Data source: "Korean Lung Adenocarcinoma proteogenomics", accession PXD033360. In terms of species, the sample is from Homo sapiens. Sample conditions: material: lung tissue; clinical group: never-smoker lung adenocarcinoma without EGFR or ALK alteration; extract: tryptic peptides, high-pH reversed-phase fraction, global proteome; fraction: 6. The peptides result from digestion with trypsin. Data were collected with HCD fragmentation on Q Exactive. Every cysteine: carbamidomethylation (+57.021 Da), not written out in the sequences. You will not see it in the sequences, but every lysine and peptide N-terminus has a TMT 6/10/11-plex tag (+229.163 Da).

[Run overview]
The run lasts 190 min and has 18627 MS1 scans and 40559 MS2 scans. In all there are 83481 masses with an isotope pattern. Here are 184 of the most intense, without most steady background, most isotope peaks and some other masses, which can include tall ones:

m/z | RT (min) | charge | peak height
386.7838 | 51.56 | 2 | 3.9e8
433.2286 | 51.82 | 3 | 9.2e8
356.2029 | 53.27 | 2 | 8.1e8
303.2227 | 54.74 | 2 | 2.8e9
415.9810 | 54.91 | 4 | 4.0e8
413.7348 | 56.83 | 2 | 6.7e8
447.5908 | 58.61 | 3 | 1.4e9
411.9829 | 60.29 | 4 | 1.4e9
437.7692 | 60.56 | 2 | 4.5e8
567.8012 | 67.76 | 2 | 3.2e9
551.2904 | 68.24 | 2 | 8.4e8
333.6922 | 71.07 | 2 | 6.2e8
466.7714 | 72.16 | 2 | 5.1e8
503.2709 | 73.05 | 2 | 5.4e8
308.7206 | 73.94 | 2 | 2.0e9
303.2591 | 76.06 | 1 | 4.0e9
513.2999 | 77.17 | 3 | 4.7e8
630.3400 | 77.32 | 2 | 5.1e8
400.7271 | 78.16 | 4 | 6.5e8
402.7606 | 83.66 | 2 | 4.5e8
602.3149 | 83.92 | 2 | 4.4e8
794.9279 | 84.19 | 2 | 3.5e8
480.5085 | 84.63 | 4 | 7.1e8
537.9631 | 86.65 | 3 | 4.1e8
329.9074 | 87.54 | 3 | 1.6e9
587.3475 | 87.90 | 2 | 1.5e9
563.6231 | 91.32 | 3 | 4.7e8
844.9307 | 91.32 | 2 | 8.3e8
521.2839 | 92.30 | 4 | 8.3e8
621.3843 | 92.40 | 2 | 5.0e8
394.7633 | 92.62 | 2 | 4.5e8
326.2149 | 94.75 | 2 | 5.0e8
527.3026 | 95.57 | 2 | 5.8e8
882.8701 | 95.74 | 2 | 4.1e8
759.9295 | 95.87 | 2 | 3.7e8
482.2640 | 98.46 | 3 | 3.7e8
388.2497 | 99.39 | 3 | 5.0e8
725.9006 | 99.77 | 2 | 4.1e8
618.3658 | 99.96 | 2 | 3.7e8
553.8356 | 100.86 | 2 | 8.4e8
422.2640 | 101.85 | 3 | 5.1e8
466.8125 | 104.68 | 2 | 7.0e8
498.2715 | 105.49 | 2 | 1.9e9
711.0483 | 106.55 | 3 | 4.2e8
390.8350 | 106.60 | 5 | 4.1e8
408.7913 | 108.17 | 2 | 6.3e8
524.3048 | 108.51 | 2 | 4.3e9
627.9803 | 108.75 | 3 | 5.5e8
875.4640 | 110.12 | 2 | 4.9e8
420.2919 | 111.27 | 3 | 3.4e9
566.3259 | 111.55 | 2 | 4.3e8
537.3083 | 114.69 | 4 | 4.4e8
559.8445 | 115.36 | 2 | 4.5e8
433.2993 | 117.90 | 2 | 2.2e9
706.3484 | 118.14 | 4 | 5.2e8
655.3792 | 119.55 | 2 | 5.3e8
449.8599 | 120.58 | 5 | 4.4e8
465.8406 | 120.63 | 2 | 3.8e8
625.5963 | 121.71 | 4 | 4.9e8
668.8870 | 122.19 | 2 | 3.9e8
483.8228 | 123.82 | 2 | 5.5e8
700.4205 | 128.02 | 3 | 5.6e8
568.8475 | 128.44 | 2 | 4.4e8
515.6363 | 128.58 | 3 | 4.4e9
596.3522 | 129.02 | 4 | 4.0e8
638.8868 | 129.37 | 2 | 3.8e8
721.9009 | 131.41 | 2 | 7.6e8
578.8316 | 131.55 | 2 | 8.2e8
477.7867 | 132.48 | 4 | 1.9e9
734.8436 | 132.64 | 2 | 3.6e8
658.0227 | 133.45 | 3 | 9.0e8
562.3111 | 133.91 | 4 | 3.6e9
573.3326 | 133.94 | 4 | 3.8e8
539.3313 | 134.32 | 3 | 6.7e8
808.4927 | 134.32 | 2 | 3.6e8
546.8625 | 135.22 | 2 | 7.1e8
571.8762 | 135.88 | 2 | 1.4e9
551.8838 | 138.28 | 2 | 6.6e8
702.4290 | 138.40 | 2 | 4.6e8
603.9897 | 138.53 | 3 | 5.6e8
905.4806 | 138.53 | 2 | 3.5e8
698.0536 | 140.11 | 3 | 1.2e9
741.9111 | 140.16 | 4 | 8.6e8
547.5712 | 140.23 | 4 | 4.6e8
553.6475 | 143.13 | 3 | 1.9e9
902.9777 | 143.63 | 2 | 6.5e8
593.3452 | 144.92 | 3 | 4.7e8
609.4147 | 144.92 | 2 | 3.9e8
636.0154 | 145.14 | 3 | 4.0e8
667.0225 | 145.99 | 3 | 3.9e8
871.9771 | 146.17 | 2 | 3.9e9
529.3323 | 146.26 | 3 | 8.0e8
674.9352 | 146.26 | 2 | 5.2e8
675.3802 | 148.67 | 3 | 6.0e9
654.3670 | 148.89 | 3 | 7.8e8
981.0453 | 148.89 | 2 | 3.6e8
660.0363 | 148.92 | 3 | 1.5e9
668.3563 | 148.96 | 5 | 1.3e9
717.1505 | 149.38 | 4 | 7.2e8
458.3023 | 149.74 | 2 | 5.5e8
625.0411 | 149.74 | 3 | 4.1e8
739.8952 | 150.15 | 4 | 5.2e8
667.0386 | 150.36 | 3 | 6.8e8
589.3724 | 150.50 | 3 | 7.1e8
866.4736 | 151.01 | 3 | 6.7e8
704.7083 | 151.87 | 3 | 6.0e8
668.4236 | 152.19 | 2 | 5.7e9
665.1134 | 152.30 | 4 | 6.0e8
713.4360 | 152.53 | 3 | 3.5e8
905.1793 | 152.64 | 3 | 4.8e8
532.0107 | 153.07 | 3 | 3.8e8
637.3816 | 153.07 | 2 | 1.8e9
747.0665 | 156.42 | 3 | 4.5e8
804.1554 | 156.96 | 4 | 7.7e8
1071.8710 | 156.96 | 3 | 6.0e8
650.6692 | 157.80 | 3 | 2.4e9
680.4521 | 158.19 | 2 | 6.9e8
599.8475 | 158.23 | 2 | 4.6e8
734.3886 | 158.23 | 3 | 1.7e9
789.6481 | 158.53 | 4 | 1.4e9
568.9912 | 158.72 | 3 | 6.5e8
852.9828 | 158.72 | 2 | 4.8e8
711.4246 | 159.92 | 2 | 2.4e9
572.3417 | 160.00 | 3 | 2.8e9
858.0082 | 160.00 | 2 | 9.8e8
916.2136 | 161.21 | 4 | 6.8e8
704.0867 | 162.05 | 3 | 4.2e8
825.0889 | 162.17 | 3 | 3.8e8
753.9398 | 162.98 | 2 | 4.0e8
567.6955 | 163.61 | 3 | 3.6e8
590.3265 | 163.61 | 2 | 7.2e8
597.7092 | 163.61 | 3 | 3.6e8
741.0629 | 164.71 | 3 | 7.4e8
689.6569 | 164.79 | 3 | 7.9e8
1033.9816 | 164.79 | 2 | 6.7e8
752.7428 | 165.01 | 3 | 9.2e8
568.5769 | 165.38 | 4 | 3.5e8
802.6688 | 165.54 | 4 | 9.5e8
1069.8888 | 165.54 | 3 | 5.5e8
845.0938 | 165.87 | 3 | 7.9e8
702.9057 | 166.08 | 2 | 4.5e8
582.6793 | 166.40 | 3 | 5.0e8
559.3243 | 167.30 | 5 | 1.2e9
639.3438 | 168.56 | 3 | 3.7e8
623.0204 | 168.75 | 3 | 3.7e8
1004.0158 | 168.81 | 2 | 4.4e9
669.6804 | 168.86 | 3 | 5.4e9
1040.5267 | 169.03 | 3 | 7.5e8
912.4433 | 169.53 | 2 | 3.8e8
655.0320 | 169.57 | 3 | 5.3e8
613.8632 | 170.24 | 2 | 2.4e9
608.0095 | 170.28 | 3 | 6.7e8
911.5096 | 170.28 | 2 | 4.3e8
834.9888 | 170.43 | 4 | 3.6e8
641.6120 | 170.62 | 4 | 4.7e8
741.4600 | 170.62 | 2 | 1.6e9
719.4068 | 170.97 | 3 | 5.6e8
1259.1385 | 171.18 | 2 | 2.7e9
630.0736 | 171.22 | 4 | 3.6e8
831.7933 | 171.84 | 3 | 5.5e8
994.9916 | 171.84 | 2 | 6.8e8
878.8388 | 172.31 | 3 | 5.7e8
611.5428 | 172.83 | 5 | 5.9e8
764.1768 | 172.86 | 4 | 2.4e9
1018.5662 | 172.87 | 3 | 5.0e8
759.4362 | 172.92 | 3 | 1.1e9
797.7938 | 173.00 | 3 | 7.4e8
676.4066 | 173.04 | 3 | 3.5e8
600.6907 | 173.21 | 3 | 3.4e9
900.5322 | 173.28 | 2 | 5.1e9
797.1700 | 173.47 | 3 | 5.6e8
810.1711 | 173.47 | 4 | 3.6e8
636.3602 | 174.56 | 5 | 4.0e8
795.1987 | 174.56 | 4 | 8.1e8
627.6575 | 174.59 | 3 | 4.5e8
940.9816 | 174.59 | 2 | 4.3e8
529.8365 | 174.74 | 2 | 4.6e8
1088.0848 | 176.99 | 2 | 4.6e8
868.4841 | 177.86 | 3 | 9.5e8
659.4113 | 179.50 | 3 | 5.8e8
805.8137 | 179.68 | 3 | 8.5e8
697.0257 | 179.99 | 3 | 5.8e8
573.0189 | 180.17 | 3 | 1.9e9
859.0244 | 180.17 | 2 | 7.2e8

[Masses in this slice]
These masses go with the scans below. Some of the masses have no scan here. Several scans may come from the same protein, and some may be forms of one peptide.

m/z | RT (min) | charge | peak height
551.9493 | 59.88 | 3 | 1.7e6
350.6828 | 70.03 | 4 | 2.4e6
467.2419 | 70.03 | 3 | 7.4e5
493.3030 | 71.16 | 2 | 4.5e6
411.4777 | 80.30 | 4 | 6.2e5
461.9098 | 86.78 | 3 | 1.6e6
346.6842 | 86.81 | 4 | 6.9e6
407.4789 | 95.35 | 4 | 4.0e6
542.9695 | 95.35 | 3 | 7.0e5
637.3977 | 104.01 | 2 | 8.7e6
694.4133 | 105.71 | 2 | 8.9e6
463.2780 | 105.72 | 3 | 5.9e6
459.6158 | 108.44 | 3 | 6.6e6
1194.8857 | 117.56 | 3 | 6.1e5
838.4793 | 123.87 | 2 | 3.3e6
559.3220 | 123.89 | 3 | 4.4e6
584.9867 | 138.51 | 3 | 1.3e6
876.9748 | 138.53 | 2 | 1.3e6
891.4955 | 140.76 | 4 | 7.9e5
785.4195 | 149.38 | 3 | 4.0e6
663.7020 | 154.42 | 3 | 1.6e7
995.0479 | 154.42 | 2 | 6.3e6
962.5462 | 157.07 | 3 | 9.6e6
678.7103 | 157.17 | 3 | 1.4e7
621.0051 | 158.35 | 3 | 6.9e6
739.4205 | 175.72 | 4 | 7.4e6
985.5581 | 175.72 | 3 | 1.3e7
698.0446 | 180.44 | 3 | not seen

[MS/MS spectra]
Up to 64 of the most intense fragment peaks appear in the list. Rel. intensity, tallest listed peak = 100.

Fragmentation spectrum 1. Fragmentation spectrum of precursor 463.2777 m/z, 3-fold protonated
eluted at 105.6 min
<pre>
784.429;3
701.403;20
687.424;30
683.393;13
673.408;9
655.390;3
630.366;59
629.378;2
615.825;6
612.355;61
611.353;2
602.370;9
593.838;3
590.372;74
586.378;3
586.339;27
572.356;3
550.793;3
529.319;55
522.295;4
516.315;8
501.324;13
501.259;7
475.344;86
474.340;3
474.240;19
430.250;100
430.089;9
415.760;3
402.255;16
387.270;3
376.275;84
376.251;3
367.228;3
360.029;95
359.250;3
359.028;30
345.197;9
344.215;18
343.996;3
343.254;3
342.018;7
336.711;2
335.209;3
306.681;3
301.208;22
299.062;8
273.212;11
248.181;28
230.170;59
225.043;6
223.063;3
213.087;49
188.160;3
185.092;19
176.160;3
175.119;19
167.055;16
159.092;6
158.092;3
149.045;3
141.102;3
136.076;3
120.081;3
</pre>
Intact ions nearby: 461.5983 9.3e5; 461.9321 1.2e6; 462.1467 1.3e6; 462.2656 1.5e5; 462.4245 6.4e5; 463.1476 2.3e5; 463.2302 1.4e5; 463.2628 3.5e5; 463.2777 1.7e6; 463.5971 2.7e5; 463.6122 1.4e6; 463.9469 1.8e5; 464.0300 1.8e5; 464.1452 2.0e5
Assignments:
185.09	internal PD-28
213.09	internal PD
230.17	whole tag
273.21	a1
301.21	b1
335.21	y4-18^2+
344.22	y4^2+
359.25	y1-17
376.28	y1
402.26	a2
430.25	b2
475.34	y2
501.32	a3
529.32	b3
572.36	y3-18
590.37	y3
602.37	a4
612.36	b4-18
630.37	b4
673.41	a5
683.39	b5-18
687.42	y4
701.40	b5
Possible sequences:
  AEVTAPDVK, 99%

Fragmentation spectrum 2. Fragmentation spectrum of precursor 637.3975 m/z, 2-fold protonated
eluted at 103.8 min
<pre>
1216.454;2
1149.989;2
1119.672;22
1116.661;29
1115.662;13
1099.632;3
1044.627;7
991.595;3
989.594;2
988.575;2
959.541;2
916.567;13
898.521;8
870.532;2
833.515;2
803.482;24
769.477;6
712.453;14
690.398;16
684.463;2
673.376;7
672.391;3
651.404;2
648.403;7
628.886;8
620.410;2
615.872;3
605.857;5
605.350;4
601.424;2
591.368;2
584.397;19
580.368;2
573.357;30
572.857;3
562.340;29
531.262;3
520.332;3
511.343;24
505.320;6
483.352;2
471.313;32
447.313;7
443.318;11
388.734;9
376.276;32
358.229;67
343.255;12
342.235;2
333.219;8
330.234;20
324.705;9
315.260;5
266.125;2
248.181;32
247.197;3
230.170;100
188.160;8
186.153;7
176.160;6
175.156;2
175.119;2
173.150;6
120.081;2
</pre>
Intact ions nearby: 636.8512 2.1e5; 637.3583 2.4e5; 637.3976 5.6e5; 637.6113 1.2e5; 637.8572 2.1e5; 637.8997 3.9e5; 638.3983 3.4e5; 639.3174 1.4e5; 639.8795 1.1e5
Assignments:
230.17	whole tag
330.23	a1
358.23	b1
376.28	y1
443.32	a2
471.31	b2
505.32	y2
562.34	y3
584.40	b3
628.89	p-17^2+
672.39	y4-18
673.38	y4-17
684.46	a4
690.40	y4
712.45	b4
769.48	b5
803.48	y5
898.52	b6
916.57	y6
Possible sequences:
  QILQGEK, 99%

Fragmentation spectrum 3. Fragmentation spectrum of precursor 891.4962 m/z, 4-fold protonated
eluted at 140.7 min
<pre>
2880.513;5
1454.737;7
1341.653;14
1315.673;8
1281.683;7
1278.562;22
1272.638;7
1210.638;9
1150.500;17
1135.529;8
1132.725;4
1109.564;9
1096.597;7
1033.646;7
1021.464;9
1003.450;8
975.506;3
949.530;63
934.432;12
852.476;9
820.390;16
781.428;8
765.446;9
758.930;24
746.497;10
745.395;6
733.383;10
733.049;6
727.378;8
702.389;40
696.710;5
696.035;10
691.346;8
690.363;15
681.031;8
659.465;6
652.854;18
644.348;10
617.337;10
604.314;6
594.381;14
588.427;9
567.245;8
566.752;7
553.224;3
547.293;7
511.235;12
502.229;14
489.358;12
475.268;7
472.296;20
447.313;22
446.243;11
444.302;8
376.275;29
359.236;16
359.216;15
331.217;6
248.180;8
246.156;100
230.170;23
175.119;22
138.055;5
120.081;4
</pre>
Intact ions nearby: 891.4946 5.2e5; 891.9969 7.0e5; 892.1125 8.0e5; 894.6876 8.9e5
Assignments:
230.17	whole tag
376.28	y1
489.36	y2
588.43	y3
617.34	b7^2+
644.35	b8-17^2+
652.85	b8^2+
659.47	y4
702.39	b9^2+
746.50	y5
758.93	b10^2+
1033.65	y8
Possible sequences:
  KGEQMNSAVLPEM(+15.99)ENQVAVSSLSAVIK, 90%

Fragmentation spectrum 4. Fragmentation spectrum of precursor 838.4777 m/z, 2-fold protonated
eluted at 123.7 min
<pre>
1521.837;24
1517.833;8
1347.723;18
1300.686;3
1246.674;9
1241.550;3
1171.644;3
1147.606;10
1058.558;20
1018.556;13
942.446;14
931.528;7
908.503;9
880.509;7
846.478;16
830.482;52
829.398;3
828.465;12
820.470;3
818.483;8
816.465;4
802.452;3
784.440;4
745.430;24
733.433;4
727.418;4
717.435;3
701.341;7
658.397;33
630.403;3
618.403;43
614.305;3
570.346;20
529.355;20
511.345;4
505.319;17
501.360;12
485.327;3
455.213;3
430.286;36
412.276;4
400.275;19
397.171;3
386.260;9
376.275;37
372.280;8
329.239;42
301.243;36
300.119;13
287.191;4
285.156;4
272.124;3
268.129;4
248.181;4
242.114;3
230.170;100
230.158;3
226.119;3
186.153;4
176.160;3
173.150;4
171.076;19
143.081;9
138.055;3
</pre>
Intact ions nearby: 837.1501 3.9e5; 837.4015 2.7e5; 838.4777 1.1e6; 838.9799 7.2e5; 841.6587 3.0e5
Assignments:
230.17	whole tag
301.24	a1
329.24	b1
376.28	y1
412.28	b2-18
430.29	b2
455.21	internal PDLE
501.36	a3
505.32	y2
511.35	b3-18
529.36	b3
618.40	y3
630.40	a4
658.40	b4
717.44	a5
727.42	b5-18
733.43	y4
745.43	b5
818.48	a6
828.47	b6-18
830.48	y5
846.48	b6
931.53	y6
1018.56	y7
1058.56	b8
1147.61	y8
1171.64	b9
1246.67	y9
1300.69	b10
1347.72	y10
Possible sequences:
  VTVESTPDLEK, 99%

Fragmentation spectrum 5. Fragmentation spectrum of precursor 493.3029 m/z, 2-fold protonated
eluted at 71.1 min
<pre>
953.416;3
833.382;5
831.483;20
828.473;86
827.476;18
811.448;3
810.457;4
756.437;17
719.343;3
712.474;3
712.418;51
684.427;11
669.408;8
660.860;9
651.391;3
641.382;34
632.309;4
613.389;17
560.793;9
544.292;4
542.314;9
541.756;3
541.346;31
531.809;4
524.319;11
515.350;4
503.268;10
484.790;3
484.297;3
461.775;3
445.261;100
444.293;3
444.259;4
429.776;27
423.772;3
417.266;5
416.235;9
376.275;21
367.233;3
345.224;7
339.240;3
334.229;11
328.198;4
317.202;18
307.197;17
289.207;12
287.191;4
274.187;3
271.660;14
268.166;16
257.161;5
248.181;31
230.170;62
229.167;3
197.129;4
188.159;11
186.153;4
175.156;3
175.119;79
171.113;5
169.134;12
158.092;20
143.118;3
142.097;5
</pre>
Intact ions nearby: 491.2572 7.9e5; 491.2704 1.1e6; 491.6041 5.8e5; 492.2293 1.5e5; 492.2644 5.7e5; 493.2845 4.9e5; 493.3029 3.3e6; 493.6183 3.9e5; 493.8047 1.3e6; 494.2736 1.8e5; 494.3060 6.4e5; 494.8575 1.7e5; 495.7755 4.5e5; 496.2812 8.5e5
Assignments:
143.12	internal VA-28
158.09	y1-17
169.13	internal PV-28
171.11	internal VA
175.12	y1
197.13	internal PV
230.17	whole tag
257.16	y2-17
268.17	internal PVA
274.19	y2
289.21	a1
317.20	b1
328.20	y3-17
345.22	y3
367.23	internal PVAV
417.27	a2
444.29	y4
445.26	b2
484.30	p-18^2+
484.79	p-17^2+
524.32	y5-17
541.35	y5
542.31	b3
613.39	a4
641.38	b4
669.41	y6
684.43	a5
712.42	b5
Possible sequences:
  SQPVAVR, 99%

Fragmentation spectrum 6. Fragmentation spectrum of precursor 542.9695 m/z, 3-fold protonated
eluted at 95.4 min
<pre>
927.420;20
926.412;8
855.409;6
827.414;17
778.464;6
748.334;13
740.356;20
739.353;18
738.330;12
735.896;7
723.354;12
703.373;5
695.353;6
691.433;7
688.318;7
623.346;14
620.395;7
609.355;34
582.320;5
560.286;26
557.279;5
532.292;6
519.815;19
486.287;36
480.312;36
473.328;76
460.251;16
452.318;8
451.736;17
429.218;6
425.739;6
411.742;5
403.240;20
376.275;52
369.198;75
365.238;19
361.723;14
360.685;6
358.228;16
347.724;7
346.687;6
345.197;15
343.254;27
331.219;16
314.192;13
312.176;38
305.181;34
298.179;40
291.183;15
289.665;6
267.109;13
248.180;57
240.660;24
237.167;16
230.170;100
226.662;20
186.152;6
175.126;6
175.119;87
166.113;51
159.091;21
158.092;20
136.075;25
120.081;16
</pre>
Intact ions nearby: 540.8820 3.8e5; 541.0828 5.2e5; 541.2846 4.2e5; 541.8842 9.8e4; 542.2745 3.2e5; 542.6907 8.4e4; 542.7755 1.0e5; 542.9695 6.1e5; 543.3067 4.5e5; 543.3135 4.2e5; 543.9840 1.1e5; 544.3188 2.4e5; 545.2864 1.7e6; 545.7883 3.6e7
Assignments:
158.09	y1-17
166.11	y2^2+
175.12	y1
230.17	whole tag
240.66	b2^2+
305.18	b3^2+
314.19	y2-17
331.22	y2
343.25	b1
361.72	b4^2+
403.24	b5-18^2+
429.22	y3-17
452.32	a2
480.31	b2
557.28	y4-17
582.32	b8-18^2+
609.36	b3
688.32	y5-17
Possible sequences:
  LHELTVMQDRR, 98%

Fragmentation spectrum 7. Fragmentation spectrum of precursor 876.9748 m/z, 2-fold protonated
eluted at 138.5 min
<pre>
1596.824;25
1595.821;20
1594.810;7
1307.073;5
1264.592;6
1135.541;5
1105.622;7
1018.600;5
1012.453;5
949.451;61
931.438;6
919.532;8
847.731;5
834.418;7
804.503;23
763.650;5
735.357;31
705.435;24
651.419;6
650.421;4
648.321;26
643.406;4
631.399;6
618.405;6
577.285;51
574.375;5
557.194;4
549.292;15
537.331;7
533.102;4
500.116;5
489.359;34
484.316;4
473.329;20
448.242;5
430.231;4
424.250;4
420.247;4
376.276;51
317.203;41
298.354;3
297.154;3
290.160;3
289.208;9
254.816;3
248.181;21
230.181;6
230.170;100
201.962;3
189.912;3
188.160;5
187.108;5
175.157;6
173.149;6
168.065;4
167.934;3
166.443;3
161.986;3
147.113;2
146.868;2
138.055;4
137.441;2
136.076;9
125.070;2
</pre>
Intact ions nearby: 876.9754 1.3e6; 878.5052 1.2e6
Assignments:
187.11	internal SV
230.17	whole tag
289.21	a1
317.20	b1
376.28	y1
420.25	a2
430.23	b2-18
448.24	b2
489.36	y2
549.29	a3
577.29	b3
618.41	y3
648.32	b4
705.44	y4
735.36	b5
804.50	y5
834.42	b6
919.53	y6
931.44	b7-18
949.45	b7
1018.60	y7
1105.62	y8
1135.54	b9
1264.59	b10
Possible sequences:
  SMEASVDVSELK, 99%

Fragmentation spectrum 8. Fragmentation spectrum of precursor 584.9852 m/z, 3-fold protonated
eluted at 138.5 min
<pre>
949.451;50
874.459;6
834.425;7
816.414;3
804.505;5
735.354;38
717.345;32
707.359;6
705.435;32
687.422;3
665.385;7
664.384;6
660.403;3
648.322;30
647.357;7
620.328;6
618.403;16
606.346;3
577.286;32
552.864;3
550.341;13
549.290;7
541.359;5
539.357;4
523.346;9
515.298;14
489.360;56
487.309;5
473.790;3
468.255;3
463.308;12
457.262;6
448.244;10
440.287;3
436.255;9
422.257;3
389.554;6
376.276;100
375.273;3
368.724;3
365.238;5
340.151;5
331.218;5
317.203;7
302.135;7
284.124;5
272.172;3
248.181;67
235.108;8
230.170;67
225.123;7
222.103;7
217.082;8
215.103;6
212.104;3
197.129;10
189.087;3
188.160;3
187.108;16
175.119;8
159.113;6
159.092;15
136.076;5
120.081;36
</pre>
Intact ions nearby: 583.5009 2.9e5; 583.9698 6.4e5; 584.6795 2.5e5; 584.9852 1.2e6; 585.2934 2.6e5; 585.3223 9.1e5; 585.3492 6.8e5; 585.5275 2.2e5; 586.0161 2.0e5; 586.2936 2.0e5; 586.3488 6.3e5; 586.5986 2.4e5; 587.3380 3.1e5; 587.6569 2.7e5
Same neutral mass as scan 7, at another charge and at about the same time. The peaks in common include that scan's b5, b6, b7, y1, y2, y3, y4 and y5.
Assignments:
159.11	internal SV-28
187.11	internal SV
189.09	internal SE-28
215.10	internal VD
217.08	internal SE
230.17	whole tag
284.12	internal SVD-18
302.14	internal SVD
317.20	b1
376.28	y1
448.24	b2
489.36	y2
549.29	a3
577.29	b3
618.40	y3
620.33	a4
648.32	b4
687.42	y4-18
705.44	y4
707.36	a5
717.35	b5-18
735.35	b5
804.51	y5
816.41	b6-18
834.43	b6
949.45	b7
Possible sequences:
  SMEASVDVSELK, 99%

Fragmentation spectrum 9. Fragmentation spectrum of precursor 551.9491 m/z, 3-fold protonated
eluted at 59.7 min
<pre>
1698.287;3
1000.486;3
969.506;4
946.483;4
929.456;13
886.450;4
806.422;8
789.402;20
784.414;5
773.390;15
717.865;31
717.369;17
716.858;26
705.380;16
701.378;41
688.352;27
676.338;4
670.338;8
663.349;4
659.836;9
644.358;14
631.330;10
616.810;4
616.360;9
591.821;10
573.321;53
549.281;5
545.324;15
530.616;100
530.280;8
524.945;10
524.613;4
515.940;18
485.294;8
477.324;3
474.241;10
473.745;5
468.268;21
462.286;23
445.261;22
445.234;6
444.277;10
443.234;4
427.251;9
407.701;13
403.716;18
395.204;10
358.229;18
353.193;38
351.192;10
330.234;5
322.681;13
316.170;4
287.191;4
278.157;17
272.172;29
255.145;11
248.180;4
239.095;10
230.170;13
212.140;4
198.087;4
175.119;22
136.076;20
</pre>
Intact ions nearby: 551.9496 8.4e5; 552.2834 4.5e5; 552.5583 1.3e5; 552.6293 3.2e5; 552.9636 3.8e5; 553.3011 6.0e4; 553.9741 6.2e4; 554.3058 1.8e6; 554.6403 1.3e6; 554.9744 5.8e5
Assignments:
136.08	immonium Y
175.12	y1
230.17	whole tag
255.15	y2-17
272.17	y2
287.19	b1
316.17	y5-17^2+
330.23	a2
353.19	y6^2+
358.23	b2
395.20	y7-17^2+
403.72	y7^2+
427.25	b3-18
445.26	b3
468.27	y4-17
485.29	y4
530.62	p-64^3+
545.32	a4
573.32	b4
616.36	a5
631.33	y5-17
644.36	b5
688.35	y6-17
701.38	b6
705.38	y6
784.41	b7-64
789.40	y7-17
806.42	y7
946.48	y9-64
Possible sequences:
  GASQAGM(+15.99)TGYGRPR, 99%

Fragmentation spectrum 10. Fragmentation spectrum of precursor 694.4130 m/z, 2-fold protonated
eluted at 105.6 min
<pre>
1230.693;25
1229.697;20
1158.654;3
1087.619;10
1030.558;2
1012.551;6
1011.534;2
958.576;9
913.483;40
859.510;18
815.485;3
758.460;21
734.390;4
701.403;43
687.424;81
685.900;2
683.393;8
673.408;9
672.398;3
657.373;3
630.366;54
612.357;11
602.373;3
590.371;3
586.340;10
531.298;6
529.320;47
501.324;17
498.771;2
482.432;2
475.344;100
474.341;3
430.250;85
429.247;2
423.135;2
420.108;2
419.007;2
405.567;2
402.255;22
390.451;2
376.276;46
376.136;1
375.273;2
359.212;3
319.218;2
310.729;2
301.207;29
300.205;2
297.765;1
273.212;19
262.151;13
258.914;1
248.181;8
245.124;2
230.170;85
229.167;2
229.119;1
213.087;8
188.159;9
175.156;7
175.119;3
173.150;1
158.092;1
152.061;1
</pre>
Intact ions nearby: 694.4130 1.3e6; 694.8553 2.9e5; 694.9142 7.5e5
The same neutral mass as scan 1, in a different charge state and at about the same time. Recurring here: that scan's b2, b3, b4, b5, y1, y2, y3 and y4.
Assignments:
213.09	internal PD
229.12	internal EV
230.17	whole tag
273.21	a1
301.21	b1
376.28	y1
402.26	a2
430.25	b2
475.34	y2
501.32	a3
529.32	b3
590.37	y3
602.37	a4
612.36	b4-18
630.37	b4
673.41	a5
683.39	b5-18
685.90	p-17^2+
687.42	y4
701.40	b5
758.46	y5
859.51	y6
913.48	b7
958.58	y7
1012.55	b8
1087.62	y8
Possible sequences:
  AEVTAPDVK, 99%

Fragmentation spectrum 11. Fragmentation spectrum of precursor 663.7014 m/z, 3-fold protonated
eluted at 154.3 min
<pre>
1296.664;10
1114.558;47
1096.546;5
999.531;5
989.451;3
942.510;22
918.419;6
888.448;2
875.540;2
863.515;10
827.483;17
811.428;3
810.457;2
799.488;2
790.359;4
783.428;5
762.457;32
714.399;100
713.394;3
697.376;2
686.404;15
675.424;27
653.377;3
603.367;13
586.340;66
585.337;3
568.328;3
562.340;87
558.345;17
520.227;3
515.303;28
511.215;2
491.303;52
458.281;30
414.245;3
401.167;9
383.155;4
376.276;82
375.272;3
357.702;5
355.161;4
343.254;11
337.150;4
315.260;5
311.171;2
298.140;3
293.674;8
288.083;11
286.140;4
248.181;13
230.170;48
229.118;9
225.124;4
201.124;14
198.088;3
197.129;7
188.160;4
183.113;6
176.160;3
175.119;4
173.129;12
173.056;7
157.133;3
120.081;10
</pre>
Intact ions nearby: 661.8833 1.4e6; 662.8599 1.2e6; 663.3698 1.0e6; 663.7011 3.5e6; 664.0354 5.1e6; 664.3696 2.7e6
Assignments:
173.06	internal DG
173.13	internal LS-28
183.11	internal LS-18
201.12	internal LS
229.12	internal LD
230.17	whole tag
286.14	internal LDG
288.08	internal DGD
315.26	a1
343.25	b1
376.28	y1
401.17	internal LDGD
458.28	b2
491.30	y2
515.30	b3
558.35	a4
562.34	y3
568.33	b4-18
586.34	b4
675.42	y4
686.40	a5
697.38	b5-17
714.40	b5
762.46	y5
799.49	a6
810.46	b6-17
827.48	b6
875.54	y6
942.51	b7
999.53	b8
1096.55	b9-18
1114.56	b9
1296.66	b11-18
Possible sequences:
  LDGAQLDGDLSLADK, 99%

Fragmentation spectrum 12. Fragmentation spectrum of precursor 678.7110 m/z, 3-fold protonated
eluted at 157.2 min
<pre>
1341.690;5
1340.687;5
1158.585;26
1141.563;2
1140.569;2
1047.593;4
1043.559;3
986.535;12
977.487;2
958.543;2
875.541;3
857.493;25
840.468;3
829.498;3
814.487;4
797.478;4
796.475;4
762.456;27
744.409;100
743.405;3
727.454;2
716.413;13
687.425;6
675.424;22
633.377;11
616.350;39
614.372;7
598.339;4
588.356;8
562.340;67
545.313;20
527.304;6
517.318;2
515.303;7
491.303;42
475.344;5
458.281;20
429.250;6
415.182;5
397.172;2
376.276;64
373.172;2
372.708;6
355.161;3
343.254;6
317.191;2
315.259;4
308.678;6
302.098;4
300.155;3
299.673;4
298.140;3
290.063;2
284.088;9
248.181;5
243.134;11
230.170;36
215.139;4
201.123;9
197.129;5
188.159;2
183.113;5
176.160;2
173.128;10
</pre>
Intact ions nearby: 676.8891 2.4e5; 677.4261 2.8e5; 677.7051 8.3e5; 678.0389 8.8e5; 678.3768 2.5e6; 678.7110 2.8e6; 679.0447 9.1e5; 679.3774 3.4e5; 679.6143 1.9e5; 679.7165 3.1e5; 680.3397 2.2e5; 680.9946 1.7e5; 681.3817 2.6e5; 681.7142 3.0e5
Assignments:
173.13	internal LS-28
183.11	internal LS-18
201.12	internal LS
215.14	internal LE-28
230.17	whole tag
243.13	internal LE
284.09	internal EGD-18
300.16	internal LEG
302.10	internal EGD
315.26	a1
343.25	b1
373.17	internal GDLS
376.28	y1
415.18	internal LEGD
458.28	b2
491.30	y2
517.32	a3
527.30	b3-18
545.31	b3
562.34	y3
588.36	a4
598.34	b4-18
616.35	b4
675.42	y4
716.41	a5
744.41	b5
762.46	y5
829.50	a6
840.47	b6-17
857.49	b6
875.54	y6
958.54	a7
986.54	b7
1043.56	b8
1047.59	y8
1140.57	b9-18
1141.56	b9-17
1158.59	b9
1340.69	b11-18
1341.69	b11-18 13C
Possible sequences:
  LDSAQLEGDLSLADK as its M+1 isotope, 99%

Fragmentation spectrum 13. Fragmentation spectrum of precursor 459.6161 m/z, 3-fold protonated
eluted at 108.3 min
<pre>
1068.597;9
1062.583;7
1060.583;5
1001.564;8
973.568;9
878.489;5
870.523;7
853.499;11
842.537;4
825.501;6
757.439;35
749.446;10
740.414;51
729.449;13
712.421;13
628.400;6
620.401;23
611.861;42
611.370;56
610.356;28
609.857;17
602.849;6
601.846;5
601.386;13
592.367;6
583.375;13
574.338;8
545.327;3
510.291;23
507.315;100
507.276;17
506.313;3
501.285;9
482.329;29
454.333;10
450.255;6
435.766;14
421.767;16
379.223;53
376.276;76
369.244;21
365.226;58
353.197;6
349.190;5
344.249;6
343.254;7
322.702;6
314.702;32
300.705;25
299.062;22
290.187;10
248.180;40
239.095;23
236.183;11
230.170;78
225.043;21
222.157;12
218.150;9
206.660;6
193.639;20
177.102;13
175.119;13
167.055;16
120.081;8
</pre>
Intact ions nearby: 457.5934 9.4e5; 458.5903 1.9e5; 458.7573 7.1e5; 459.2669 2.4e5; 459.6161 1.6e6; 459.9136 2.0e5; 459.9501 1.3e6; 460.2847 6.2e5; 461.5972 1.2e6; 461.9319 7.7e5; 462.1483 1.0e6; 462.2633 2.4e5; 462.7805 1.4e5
Assignments:
193.64	b1^2+
230.17	whole tag
314.70	b3^2+
376.28	y1
379.22	b4^2+
435.77	b5^2+
482.33	b2-17
501.29	b6^2+
507.32	y2
611.37	b3-17
620.40	y3
628.40	b3
729.45	a4
740.41	b4-17
749.45	y4
757.44	b4
853.50	b5-17
870.52	b5
878.49	y5
973.57	a6
1001.56	b6
Possible sequences:
  RLEEIMK, 70%
  RLEELMK, 25%
  RIEEIMK, 5%
The sequence fits with Ile and with Leu.

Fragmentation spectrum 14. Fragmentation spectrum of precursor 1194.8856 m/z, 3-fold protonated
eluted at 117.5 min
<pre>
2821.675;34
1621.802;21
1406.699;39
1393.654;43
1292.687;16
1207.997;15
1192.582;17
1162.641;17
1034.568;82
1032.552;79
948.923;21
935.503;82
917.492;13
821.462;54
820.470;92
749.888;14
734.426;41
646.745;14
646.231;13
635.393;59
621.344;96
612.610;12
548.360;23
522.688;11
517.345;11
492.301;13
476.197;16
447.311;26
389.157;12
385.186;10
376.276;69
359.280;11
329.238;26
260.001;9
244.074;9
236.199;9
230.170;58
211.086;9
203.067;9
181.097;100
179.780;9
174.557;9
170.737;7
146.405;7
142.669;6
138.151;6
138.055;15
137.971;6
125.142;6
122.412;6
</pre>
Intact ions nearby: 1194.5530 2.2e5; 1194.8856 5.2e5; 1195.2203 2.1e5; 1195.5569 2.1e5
Assignments:
203.07	internal DS
230.17	whole tag
329.24	b1
376.28	y1
447.31	y2
492.30	b2
548.36	y3
621.34	b3
635.39	y4
734.43	b4
820.47	y6
821.46	b5
917.49	b6-18
935.50	b6
1032.55	y8
1034.57	b7
1162.64	b8
1192.58	y9
1393.65	y11
1406.70	b10
1621.80	b12
Possible sequences:
  VYELSNVQEDSQPM(+15.99)CYSNCPDGQSTAK as its M+1 isotope, 80%
  VYELSNVQEDSQP(+15.99)MCYSNCPDGQSTAK as its M+1 isotope, 15%
The site of the modification is ambiguous.

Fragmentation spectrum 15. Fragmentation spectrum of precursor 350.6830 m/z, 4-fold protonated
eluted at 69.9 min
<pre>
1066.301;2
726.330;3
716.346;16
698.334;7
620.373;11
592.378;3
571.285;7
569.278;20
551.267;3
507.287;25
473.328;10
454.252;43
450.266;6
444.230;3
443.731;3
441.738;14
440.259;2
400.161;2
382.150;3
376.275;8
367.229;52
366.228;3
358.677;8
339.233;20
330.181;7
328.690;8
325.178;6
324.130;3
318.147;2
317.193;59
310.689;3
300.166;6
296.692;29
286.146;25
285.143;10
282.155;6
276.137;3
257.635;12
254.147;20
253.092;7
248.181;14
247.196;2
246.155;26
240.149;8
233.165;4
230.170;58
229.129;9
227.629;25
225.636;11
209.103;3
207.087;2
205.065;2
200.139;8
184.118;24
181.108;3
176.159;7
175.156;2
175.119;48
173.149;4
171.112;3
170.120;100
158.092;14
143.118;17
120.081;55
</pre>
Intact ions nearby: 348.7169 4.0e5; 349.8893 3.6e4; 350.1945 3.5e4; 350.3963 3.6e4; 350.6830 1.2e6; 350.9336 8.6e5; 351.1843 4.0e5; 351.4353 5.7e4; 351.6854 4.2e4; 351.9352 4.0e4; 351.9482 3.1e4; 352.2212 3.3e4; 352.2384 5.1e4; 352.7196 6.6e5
Assignments:
120.08	immonium F
143.12	internal GL-28
158.09	y1-17
171.11	internal GL
175.12	y1
181.11	internal HA-28
184.12	b1^2+
205.07	internal M(+15.99)G
209.10	internal HA
227.63	y4^2+
229.13	y2-17
230.17	whole tag
246.16	y2
253.09	internal DH
257.64	b2^2+
276.14	y5-18^2+
285.14	y5^2+
286.15	b3^2+
300.17	y3-17
317.19	y3
318.15	internal M(+15.99)GL
324.13	internal DHA
339.23	a1
358.68	y6^2+
367.23	b1
400.16	internal FDH
443.73	y8^2+
444.23	y8^2+ 13C
450.27	b2-64
454.25	y4
507.29	b3-64
551.27	y5-18
569.28	y5
571.29	b3
620.37	b4-64
698.33	y6-18
716.35	y6
Possible sequences:
  HM(+15.99)GLFDHAAR, 99%

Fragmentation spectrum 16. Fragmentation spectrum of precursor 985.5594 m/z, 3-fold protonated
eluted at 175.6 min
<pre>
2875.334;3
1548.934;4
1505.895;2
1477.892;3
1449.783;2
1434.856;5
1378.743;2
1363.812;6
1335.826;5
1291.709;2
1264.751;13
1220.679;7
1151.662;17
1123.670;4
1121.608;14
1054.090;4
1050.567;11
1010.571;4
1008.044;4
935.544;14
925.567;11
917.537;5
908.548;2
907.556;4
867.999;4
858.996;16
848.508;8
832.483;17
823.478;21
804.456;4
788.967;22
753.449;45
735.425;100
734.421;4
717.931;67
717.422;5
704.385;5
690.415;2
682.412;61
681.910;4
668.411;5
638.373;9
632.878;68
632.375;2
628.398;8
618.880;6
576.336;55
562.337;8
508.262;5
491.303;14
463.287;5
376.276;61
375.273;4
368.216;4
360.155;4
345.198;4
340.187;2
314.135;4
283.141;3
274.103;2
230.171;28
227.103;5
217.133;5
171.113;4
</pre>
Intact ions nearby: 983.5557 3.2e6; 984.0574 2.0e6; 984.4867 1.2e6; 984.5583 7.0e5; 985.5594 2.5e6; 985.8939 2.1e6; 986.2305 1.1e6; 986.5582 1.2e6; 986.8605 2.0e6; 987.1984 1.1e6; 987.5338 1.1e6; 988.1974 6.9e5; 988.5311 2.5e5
Assignments:
171.11	internal VA
227.10	internal EP
230.17	whole tag
274.10	internal ADS
314.14	internal SPE
340.19	internal IEP
360.16	internal PFD
368.22	y4^2+
376.28	y1
463.29	b6^2+
491.30	y2
576.34	b8^2+
628.40	b3
632.88	b9^2+
638.37	y3
682.41	b10^2+
717.93	b11^2+
735.43	y4
753.45	b12^2+
788.97	b13^2+
823.48	b14-18^2+
832.48	b14^2+
848.51	y5
859.00	b15-18^2+
868.00	b15^2+
907.56	b6-18
908.55	b6-17
917.54	b16^2+
925.57	b6
935.54	y6
1010.57	b18^2+
1050.57	y7
1054.09	b19^2+
1121.61	y8
1123.67	a8
1151.66	b8
1220.68	y9
1264.75	b9
1291.71	y10
1335.83	a10
1363.81	b10
1378.74	y11
1434.86	b11
1449.78	y12
1477.89	a12
1505.90	b12
Possible sequences:
  RIEPLSPELVAAASAVADSLPFDK, 99%

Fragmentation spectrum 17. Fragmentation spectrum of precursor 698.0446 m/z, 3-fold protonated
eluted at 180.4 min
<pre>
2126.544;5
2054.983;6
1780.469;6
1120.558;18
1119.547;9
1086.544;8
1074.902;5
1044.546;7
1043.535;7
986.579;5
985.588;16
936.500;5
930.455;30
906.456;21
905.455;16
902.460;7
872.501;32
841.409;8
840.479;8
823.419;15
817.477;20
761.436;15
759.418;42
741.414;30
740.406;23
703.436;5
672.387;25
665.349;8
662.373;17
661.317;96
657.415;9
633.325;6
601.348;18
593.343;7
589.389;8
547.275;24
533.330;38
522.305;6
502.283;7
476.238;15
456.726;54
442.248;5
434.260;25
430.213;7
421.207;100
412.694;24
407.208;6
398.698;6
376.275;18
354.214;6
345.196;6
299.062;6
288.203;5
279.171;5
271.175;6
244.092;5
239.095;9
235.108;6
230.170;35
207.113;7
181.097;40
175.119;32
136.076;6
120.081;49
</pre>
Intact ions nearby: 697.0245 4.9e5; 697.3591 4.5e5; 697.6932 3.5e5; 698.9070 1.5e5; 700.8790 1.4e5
Assignments:
175.12	y1
230.17	whole tag
271.18	y2-17
288.20	y2
345.20	b1
476.24	b2
502.28	y4-64
547.28	b3
601.35	y5-64
633.33	a4
661.32	b4
665.35	y5
672.39	y6-64
759.42	y7-64
823.42	y7
841.41	b6-18
872.50	y8-64
902.46	a7
930.46	b7
936.50	y8
985.59	y9-64
1043.54	b8
1044.55	b8 13C
Possible sequences:
  DMANPTALLLSAVMM(+15.99)LR, 55%
  DMANPTALLLSAVM(+15.99)MLR, 40%
The site of the modification is ambiguous.
Likely interfering peptide: FGVEQDVDMVFASFIR, charge 3, m/z 697.03; its peaks: b2 434.26, y4 522.31, b3 533.33, y5 593.34, b4 662.37, y6 740.41, b6 905.46, b8 1119.55

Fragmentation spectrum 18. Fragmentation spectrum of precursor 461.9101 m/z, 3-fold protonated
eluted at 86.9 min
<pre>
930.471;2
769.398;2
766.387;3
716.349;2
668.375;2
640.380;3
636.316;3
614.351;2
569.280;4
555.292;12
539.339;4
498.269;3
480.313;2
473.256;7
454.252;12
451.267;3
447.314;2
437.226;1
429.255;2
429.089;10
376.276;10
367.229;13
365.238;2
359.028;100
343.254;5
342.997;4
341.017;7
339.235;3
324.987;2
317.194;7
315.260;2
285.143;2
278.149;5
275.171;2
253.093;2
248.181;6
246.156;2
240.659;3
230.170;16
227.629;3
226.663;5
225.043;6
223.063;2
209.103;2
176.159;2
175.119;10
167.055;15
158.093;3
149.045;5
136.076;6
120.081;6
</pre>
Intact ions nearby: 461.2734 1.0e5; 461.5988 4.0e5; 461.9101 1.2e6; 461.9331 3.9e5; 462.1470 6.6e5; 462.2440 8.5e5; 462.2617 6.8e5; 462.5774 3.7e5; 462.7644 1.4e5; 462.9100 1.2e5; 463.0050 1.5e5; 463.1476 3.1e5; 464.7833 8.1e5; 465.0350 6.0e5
Against scan 15, this peptide measures about 15.99 Da lighter. Shared peaks include that scan's y1, y2, y3, y4, y4^2+, y5, y5^2+ and y6. Shifted by that mass, divided by the ion's charge: that scan's b3 to 555.29, b3^2+ to 278.15.
Assignments:
120.08	immonium F
158.09	y1-17
175.12	y1
227.63	y4^2+
230.17	whole tag
246.16	y2
278.15	b3^2+
285.14	y5^2+
317.19	y3
339.24	a1
367.23	b1
437.23	y4-17
454.25	y4
498.27	b2
555.29	b3
569.28	y5
640.38	a4
668.38	b4
716.35	y6
930.47	b6
Possible sequences:
  HMGLFDHAAR, 99%

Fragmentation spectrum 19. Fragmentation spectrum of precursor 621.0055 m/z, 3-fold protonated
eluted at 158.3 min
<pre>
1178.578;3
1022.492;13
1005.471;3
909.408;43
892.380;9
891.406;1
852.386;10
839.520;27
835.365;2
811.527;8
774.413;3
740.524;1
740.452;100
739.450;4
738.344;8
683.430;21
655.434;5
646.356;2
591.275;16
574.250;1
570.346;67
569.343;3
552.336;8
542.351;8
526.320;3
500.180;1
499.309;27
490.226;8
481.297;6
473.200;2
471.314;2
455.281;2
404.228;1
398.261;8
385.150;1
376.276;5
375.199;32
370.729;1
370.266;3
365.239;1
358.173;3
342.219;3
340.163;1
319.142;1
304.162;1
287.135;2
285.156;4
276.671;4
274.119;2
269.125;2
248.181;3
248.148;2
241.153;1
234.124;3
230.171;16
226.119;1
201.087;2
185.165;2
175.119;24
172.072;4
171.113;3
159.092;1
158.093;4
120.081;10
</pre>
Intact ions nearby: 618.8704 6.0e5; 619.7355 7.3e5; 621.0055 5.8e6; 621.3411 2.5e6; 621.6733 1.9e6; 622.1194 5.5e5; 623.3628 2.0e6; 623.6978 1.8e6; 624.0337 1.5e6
Assignments:
120.08	immonium F
158.09	y1-17
171.11	internal IG
172.07	internal GN
175.12	y1
201.09	internal AE
230.17	whole tag
285.16	internal IGN
287.14	y2-17
304.16	y2
319.14	internal GNF
358.17	y3-17
370.27	a2
375.20	y3
398.26	b2
471.31	a3
473.20	y4-17
481.30	b3-18
490.23	y4
499.31	b3
542.35	a4
552.34	b4-18
570.35	b4
574.25	y5-17
591.28	y5
655.43	a5
683.43	b5
738.34	y6
740.45	b6
811.53	a7
835.37	y7-17
839.52	b7
852.39	y7
891.41	y8-18
892.38	y8-17
909.41	y8
1005.47	y9-17
1022.49	y9
1178.58	y11
Possible sequences:
  PATAIGVIGNFTDAER, 99%

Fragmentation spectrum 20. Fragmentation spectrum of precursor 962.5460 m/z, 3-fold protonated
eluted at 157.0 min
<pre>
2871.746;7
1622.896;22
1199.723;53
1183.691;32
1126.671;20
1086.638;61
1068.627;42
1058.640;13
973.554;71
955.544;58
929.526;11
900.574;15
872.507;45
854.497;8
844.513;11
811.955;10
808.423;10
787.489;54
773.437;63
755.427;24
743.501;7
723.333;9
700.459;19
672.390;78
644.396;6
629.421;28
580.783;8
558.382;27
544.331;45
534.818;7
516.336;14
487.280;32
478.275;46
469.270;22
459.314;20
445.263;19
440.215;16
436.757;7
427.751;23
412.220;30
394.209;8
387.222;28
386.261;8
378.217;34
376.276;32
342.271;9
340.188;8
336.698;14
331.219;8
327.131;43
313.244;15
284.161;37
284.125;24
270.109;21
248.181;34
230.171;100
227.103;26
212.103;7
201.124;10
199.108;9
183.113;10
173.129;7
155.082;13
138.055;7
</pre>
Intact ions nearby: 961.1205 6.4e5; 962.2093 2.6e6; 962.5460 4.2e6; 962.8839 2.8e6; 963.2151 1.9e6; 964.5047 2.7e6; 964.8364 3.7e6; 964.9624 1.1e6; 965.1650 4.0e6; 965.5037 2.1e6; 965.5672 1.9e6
Assignments:
230.17	whole tag
270.11	internal PGD
284.13	internal GPE
327.13	internal PGDG
331.22	b1
340.19	internal PEI
376.28	y1
440.22	internal PGDGI
445.26	b3
459.31	y2-64
516.34	a4
544.33	b4
558.38	y3-64
629.42	y4-64
644.40	a5
672.39	b5
700.46	y5-64
755.43	b6-18
773.44	b6
787.49	y6-64
844.51	a7
854.50	b7-18
872.51	b7
900.57	y7-64
955.54	b8-18
973.55	b8
1058.64	a9
1068.63	b9-18
1086.64	b9
1126.67	y9-64
1183.69	y10-64
1199.72	b10
1622.90	y15-64
Possible sequences:
  TGGVQTVTLIPGDGIGPEISAAVM(+15.99)K, 45%
  TGGVQTVTLIP(+15.99)GDGIGPEISAAVMK, 40%
The site of the modification is ambiguous.

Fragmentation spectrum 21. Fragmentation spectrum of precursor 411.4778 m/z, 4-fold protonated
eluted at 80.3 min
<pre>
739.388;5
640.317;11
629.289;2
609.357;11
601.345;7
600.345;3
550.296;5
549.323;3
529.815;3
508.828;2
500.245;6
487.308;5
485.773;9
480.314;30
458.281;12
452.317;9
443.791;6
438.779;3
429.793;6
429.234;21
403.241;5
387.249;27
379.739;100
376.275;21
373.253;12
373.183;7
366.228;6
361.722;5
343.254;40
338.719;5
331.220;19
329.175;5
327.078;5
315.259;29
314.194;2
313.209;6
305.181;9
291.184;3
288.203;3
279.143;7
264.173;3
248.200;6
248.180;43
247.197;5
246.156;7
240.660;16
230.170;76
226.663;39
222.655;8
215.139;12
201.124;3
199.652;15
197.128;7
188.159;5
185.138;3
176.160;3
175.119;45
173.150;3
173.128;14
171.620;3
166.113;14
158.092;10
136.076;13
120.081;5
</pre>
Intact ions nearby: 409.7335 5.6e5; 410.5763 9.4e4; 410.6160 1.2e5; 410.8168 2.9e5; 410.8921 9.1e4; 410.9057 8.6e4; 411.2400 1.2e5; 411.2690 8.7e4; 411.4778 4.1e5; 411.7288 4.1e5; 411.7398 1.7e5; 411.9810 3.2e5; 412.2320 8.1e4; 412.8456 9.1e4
Relative to scan 6, this peptide measures about 16.00 Da heavier. Shared peaks include that scan's b2, b2^2+, b3, b3^2+, b4^2+, y1, y2 and y2^2+.
Assignments:
158.09	y1-17
166.11	y2^2+
175.12	y1
230.17	whole tag
240.66	b2^2+
279.14	y4-17^2+
305.18	b3^2+
313.21	y2-18
314.19	y2-17
315.26	a1
331.22	y2
343.25	b1
361.72	b4^2+
403.24	b5-18^2+
452.32	a2
480.31	b2
609.36	b3
Possible sequences:
  LHELTVM(+15.99)QDRR, 98%

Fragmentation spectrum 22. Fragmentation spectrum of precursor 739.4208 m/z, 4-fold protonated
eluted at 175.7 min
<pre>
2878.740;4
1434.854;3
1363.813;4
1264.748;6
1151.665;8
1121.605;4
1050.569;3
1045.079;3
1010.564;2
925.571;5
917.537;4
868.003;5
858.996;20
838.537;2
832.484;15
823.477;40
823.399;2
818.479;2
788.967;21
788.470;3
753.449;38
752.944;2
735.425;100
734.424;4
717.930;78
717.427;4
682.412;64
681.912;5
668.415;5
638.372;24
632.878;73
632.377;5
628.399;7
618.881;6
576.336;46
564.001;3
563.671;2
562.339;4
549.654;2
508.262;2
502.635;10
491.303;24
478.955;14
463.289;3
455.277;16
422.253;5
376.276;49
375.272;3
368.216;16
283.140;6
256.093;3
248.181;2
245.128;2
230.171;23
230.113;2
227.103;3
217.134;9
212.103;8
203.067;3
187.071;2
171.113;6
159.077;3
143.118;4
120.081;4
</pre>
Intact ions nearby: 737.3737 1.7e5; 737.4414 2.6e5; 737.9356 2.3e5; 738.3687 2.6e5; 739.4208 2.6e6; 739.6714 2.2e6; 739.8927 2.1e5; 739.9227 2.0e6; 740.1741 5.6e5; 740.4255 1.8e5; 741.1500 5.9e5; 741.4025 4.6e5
The same neutral mass as scan 16, in a different charge state and at about the same time. Recurring here: scan 16's b18^2+, y1, y2, y3, y4, y4^2+, y7 and y8.
Assignments:
120.08	immonium F
143.12	internal VA-28
159.08	internal AS
171.11	internal VA
187.07	internal AD
203.07	internal DS
212.10	internal AAS-18
217.13	internal PF-28
227.10	internal EP
230.11	internal AAS
230.17	whole tag
245.13	internal PF
368.22	y4^2+
376.28	y1
463.29	b6^2+
491.30	y2
576.34	b8^2+
628.40	b3
632.88	b9^2+
638.37	y3
682.41	b10^2+
717.93	b11^2+
735.43	y4
753.45	b12^2+
788.97	b13^2+
823.48	b14-18^2+
832.48	b14^2+
838.54	b5
859.00	b15-18^2+
868.00	b15^2+
917.54	b16^2+
925.57	b6
1010.56	b18^2+
1045.08	b19-18^2+
1050.57	y7
1121.61	y8
1151.67	b8
1264.75	b9
1363.81	b10
1434.85	b11
Possible sequences:
  RIEPLSPELVAAASAVADSLPFDK, 99%

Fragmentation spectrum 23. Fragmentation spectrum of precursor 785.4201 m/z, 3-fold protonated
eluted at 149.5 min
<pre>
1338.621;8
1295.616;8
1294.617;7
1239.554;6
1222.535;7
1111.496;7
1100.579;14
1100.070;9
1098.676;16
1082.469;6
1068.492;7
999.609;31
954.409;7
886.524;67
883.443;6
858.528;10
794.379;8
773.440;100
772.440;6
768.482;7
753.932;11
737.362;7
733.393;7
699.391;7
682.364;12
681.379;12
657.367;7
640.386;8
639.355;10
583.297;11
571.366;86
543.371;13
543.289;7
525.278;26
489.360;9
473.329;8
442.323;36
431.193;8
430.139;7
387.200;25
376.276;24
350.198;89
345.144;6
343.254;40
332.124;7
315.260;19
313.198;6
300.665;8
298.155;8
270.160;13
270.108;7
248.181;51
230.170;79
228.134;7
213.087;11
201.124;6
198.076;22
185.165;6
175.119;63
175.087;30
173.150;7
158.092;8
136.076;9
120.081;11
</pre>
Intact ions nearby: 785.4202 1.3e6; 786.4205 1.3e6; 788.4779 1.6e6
Assignments:
158.09	y1-17
175.12	y1
213.09	internal PD
228.13	internal VQ
230.17	whole tag
270.11	internal GPD
300.67	y5^2+
313.20	internal VGR
315.26	a1
332.12	internal EW(+15.99)
343.25	b1
350.20	y6^2+
387.20	y3
430.14	internal CGPD
431.19	internal VEW(+15.99)
442.32	b2
525.28	internal PDVGR
543.37	a3
571.37	b3
583.30	y5-17
681.38	y6-18
682.36	y6-17
699.39	y6
773.44	b4
858.53	a5
883.44	y15-18^2+
886.52	b5
999.61	b6
1098.68	b7
1111.50	y10-17
1239.55	y11-17
1338.62	y12-17
Possible sequences:
  LVEW(+15.99)IIVQCGPDVGRPDR, 90%

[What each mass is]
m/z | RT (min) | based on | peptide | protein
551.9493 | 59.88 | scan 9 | GASQAGM(+15.99)TGYGRPR | TAGLN
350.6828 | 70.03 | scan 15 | HM(+15.99)GLFDHAAR | IDH3A
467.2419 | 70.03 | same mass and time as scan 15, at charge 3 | HM(+15.99)GLFDHAAR | IDH3A
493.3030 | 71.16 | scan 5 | SQPVAVR | KIF5B
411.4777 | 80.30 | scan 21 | LHELTVM(+15.99)QDRR | KIF5B
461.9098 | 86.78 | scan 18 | HMGLFDHAAR | IDH3A
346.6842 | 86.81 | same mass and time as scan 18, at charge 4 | HMGLFDHAAR | IDH3A
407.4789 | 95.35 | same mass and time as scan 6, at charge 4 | LHELTVMQDRR | KIF5B
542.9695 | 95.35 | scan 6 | LHELTVMQDRR | KIF5B
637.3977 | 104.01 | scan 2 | QILQGEK | STAT6
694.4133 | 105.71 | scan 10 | AEVTAPDVK | AHNAK2
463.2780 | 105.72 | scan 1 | AEVTAPDVK | AHNAK2
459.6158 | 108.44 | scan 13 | RLEEIMK (I or L uncertain) | MAP7 (or a close relative)
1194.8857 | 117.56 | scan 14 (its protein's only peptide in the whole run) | VYELSNVQEDSQPM(+15.99)CYSNCPDGQSTAK as its M+1 isotope (site uncertain) | ICAM1 (rests on one peptide)
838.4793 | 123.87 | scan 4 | VTVESTPDLEK | MAP7
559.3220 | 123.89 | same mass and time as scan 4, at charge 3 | VTVESTPDLEK | MAP7
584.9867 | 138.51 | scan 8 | SMEASVDVSELK | AHNAK2
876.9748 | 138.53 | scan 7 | SMEASVDVSELK | AHNAK2
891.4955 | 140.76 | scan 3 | KGEQMNSAVLPEM(+15.99)ENQVAVSSLSAVIK | MSH2
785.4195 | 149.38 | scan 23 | LVEW(+15.99)IIVQCGPDVGRPDR | TAGLN
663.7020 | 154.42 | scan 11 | LDGAQLDGDLSLADK | AHNAK2
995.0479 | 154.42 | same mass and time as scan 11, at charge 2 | LDGAQLDGDLSLADK | AHNAK2
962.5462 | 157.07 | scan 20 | TGGVQTVTLIPGDGIGPEISAAVM(+15.99)K (site uncertain) | IDH3A
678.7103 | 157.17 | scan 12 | LDSAQLEGDLSLADK as its M+1 isotope | AHNAK2
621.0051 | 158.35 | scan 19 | PATAIGVIGNFTDAER | KIF5B
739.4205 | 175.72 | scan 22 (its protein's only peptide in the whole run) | RIEPLSPELVAAASAVADSLPFDK | MRPS31 (rests on one peptide)
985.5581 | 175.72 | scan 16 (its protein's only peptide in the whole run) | RIEPLSPELVAAASAVADSLPFDK | MRPS31 (rests on one peptide)
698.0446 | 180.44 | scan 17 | DMANPTALLLSAVMM(+15.99)LR (site uncertain) | IDH3A

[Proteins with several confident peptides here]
- Scans 1, 7, 8, 10, 11 and 12: 4 peptides of Protein AHNAK2 (AHNAK2, Q8IVF2). These scans cover residues 785-793, 1305-1319, 3780-3794 and 4151-4162 of its 5795 residues.
- Scans 4 and 13: 2 peptides of Ensconsin (MAP7, Q14244). These scans cover residues 602-608 and 668-678 of its 749 residues. 1 of the peptides could also come from a close relative.
- Scans 5, 6, 19 and 21: 3 peptides of Kinesin-1 heavy chain (KIF5B, P33176). These scans cover residues 403-418, 765-775 and 950-956 of its 963 residues.
- Scans 9 and 23: 2 peptides of Transgelin (TAGLN, Q01995). These scans cover residues 30-47 and 184-197 of its 201 residues.
- Scans 15, 17, 18 and 20: 3 peptides of Isocitrate dehydrogenase [NAD] subunit alpha, mitochondrial (IDH3A, P50213). These scans cover residues 28-52 and 300-326 of its 366 residues.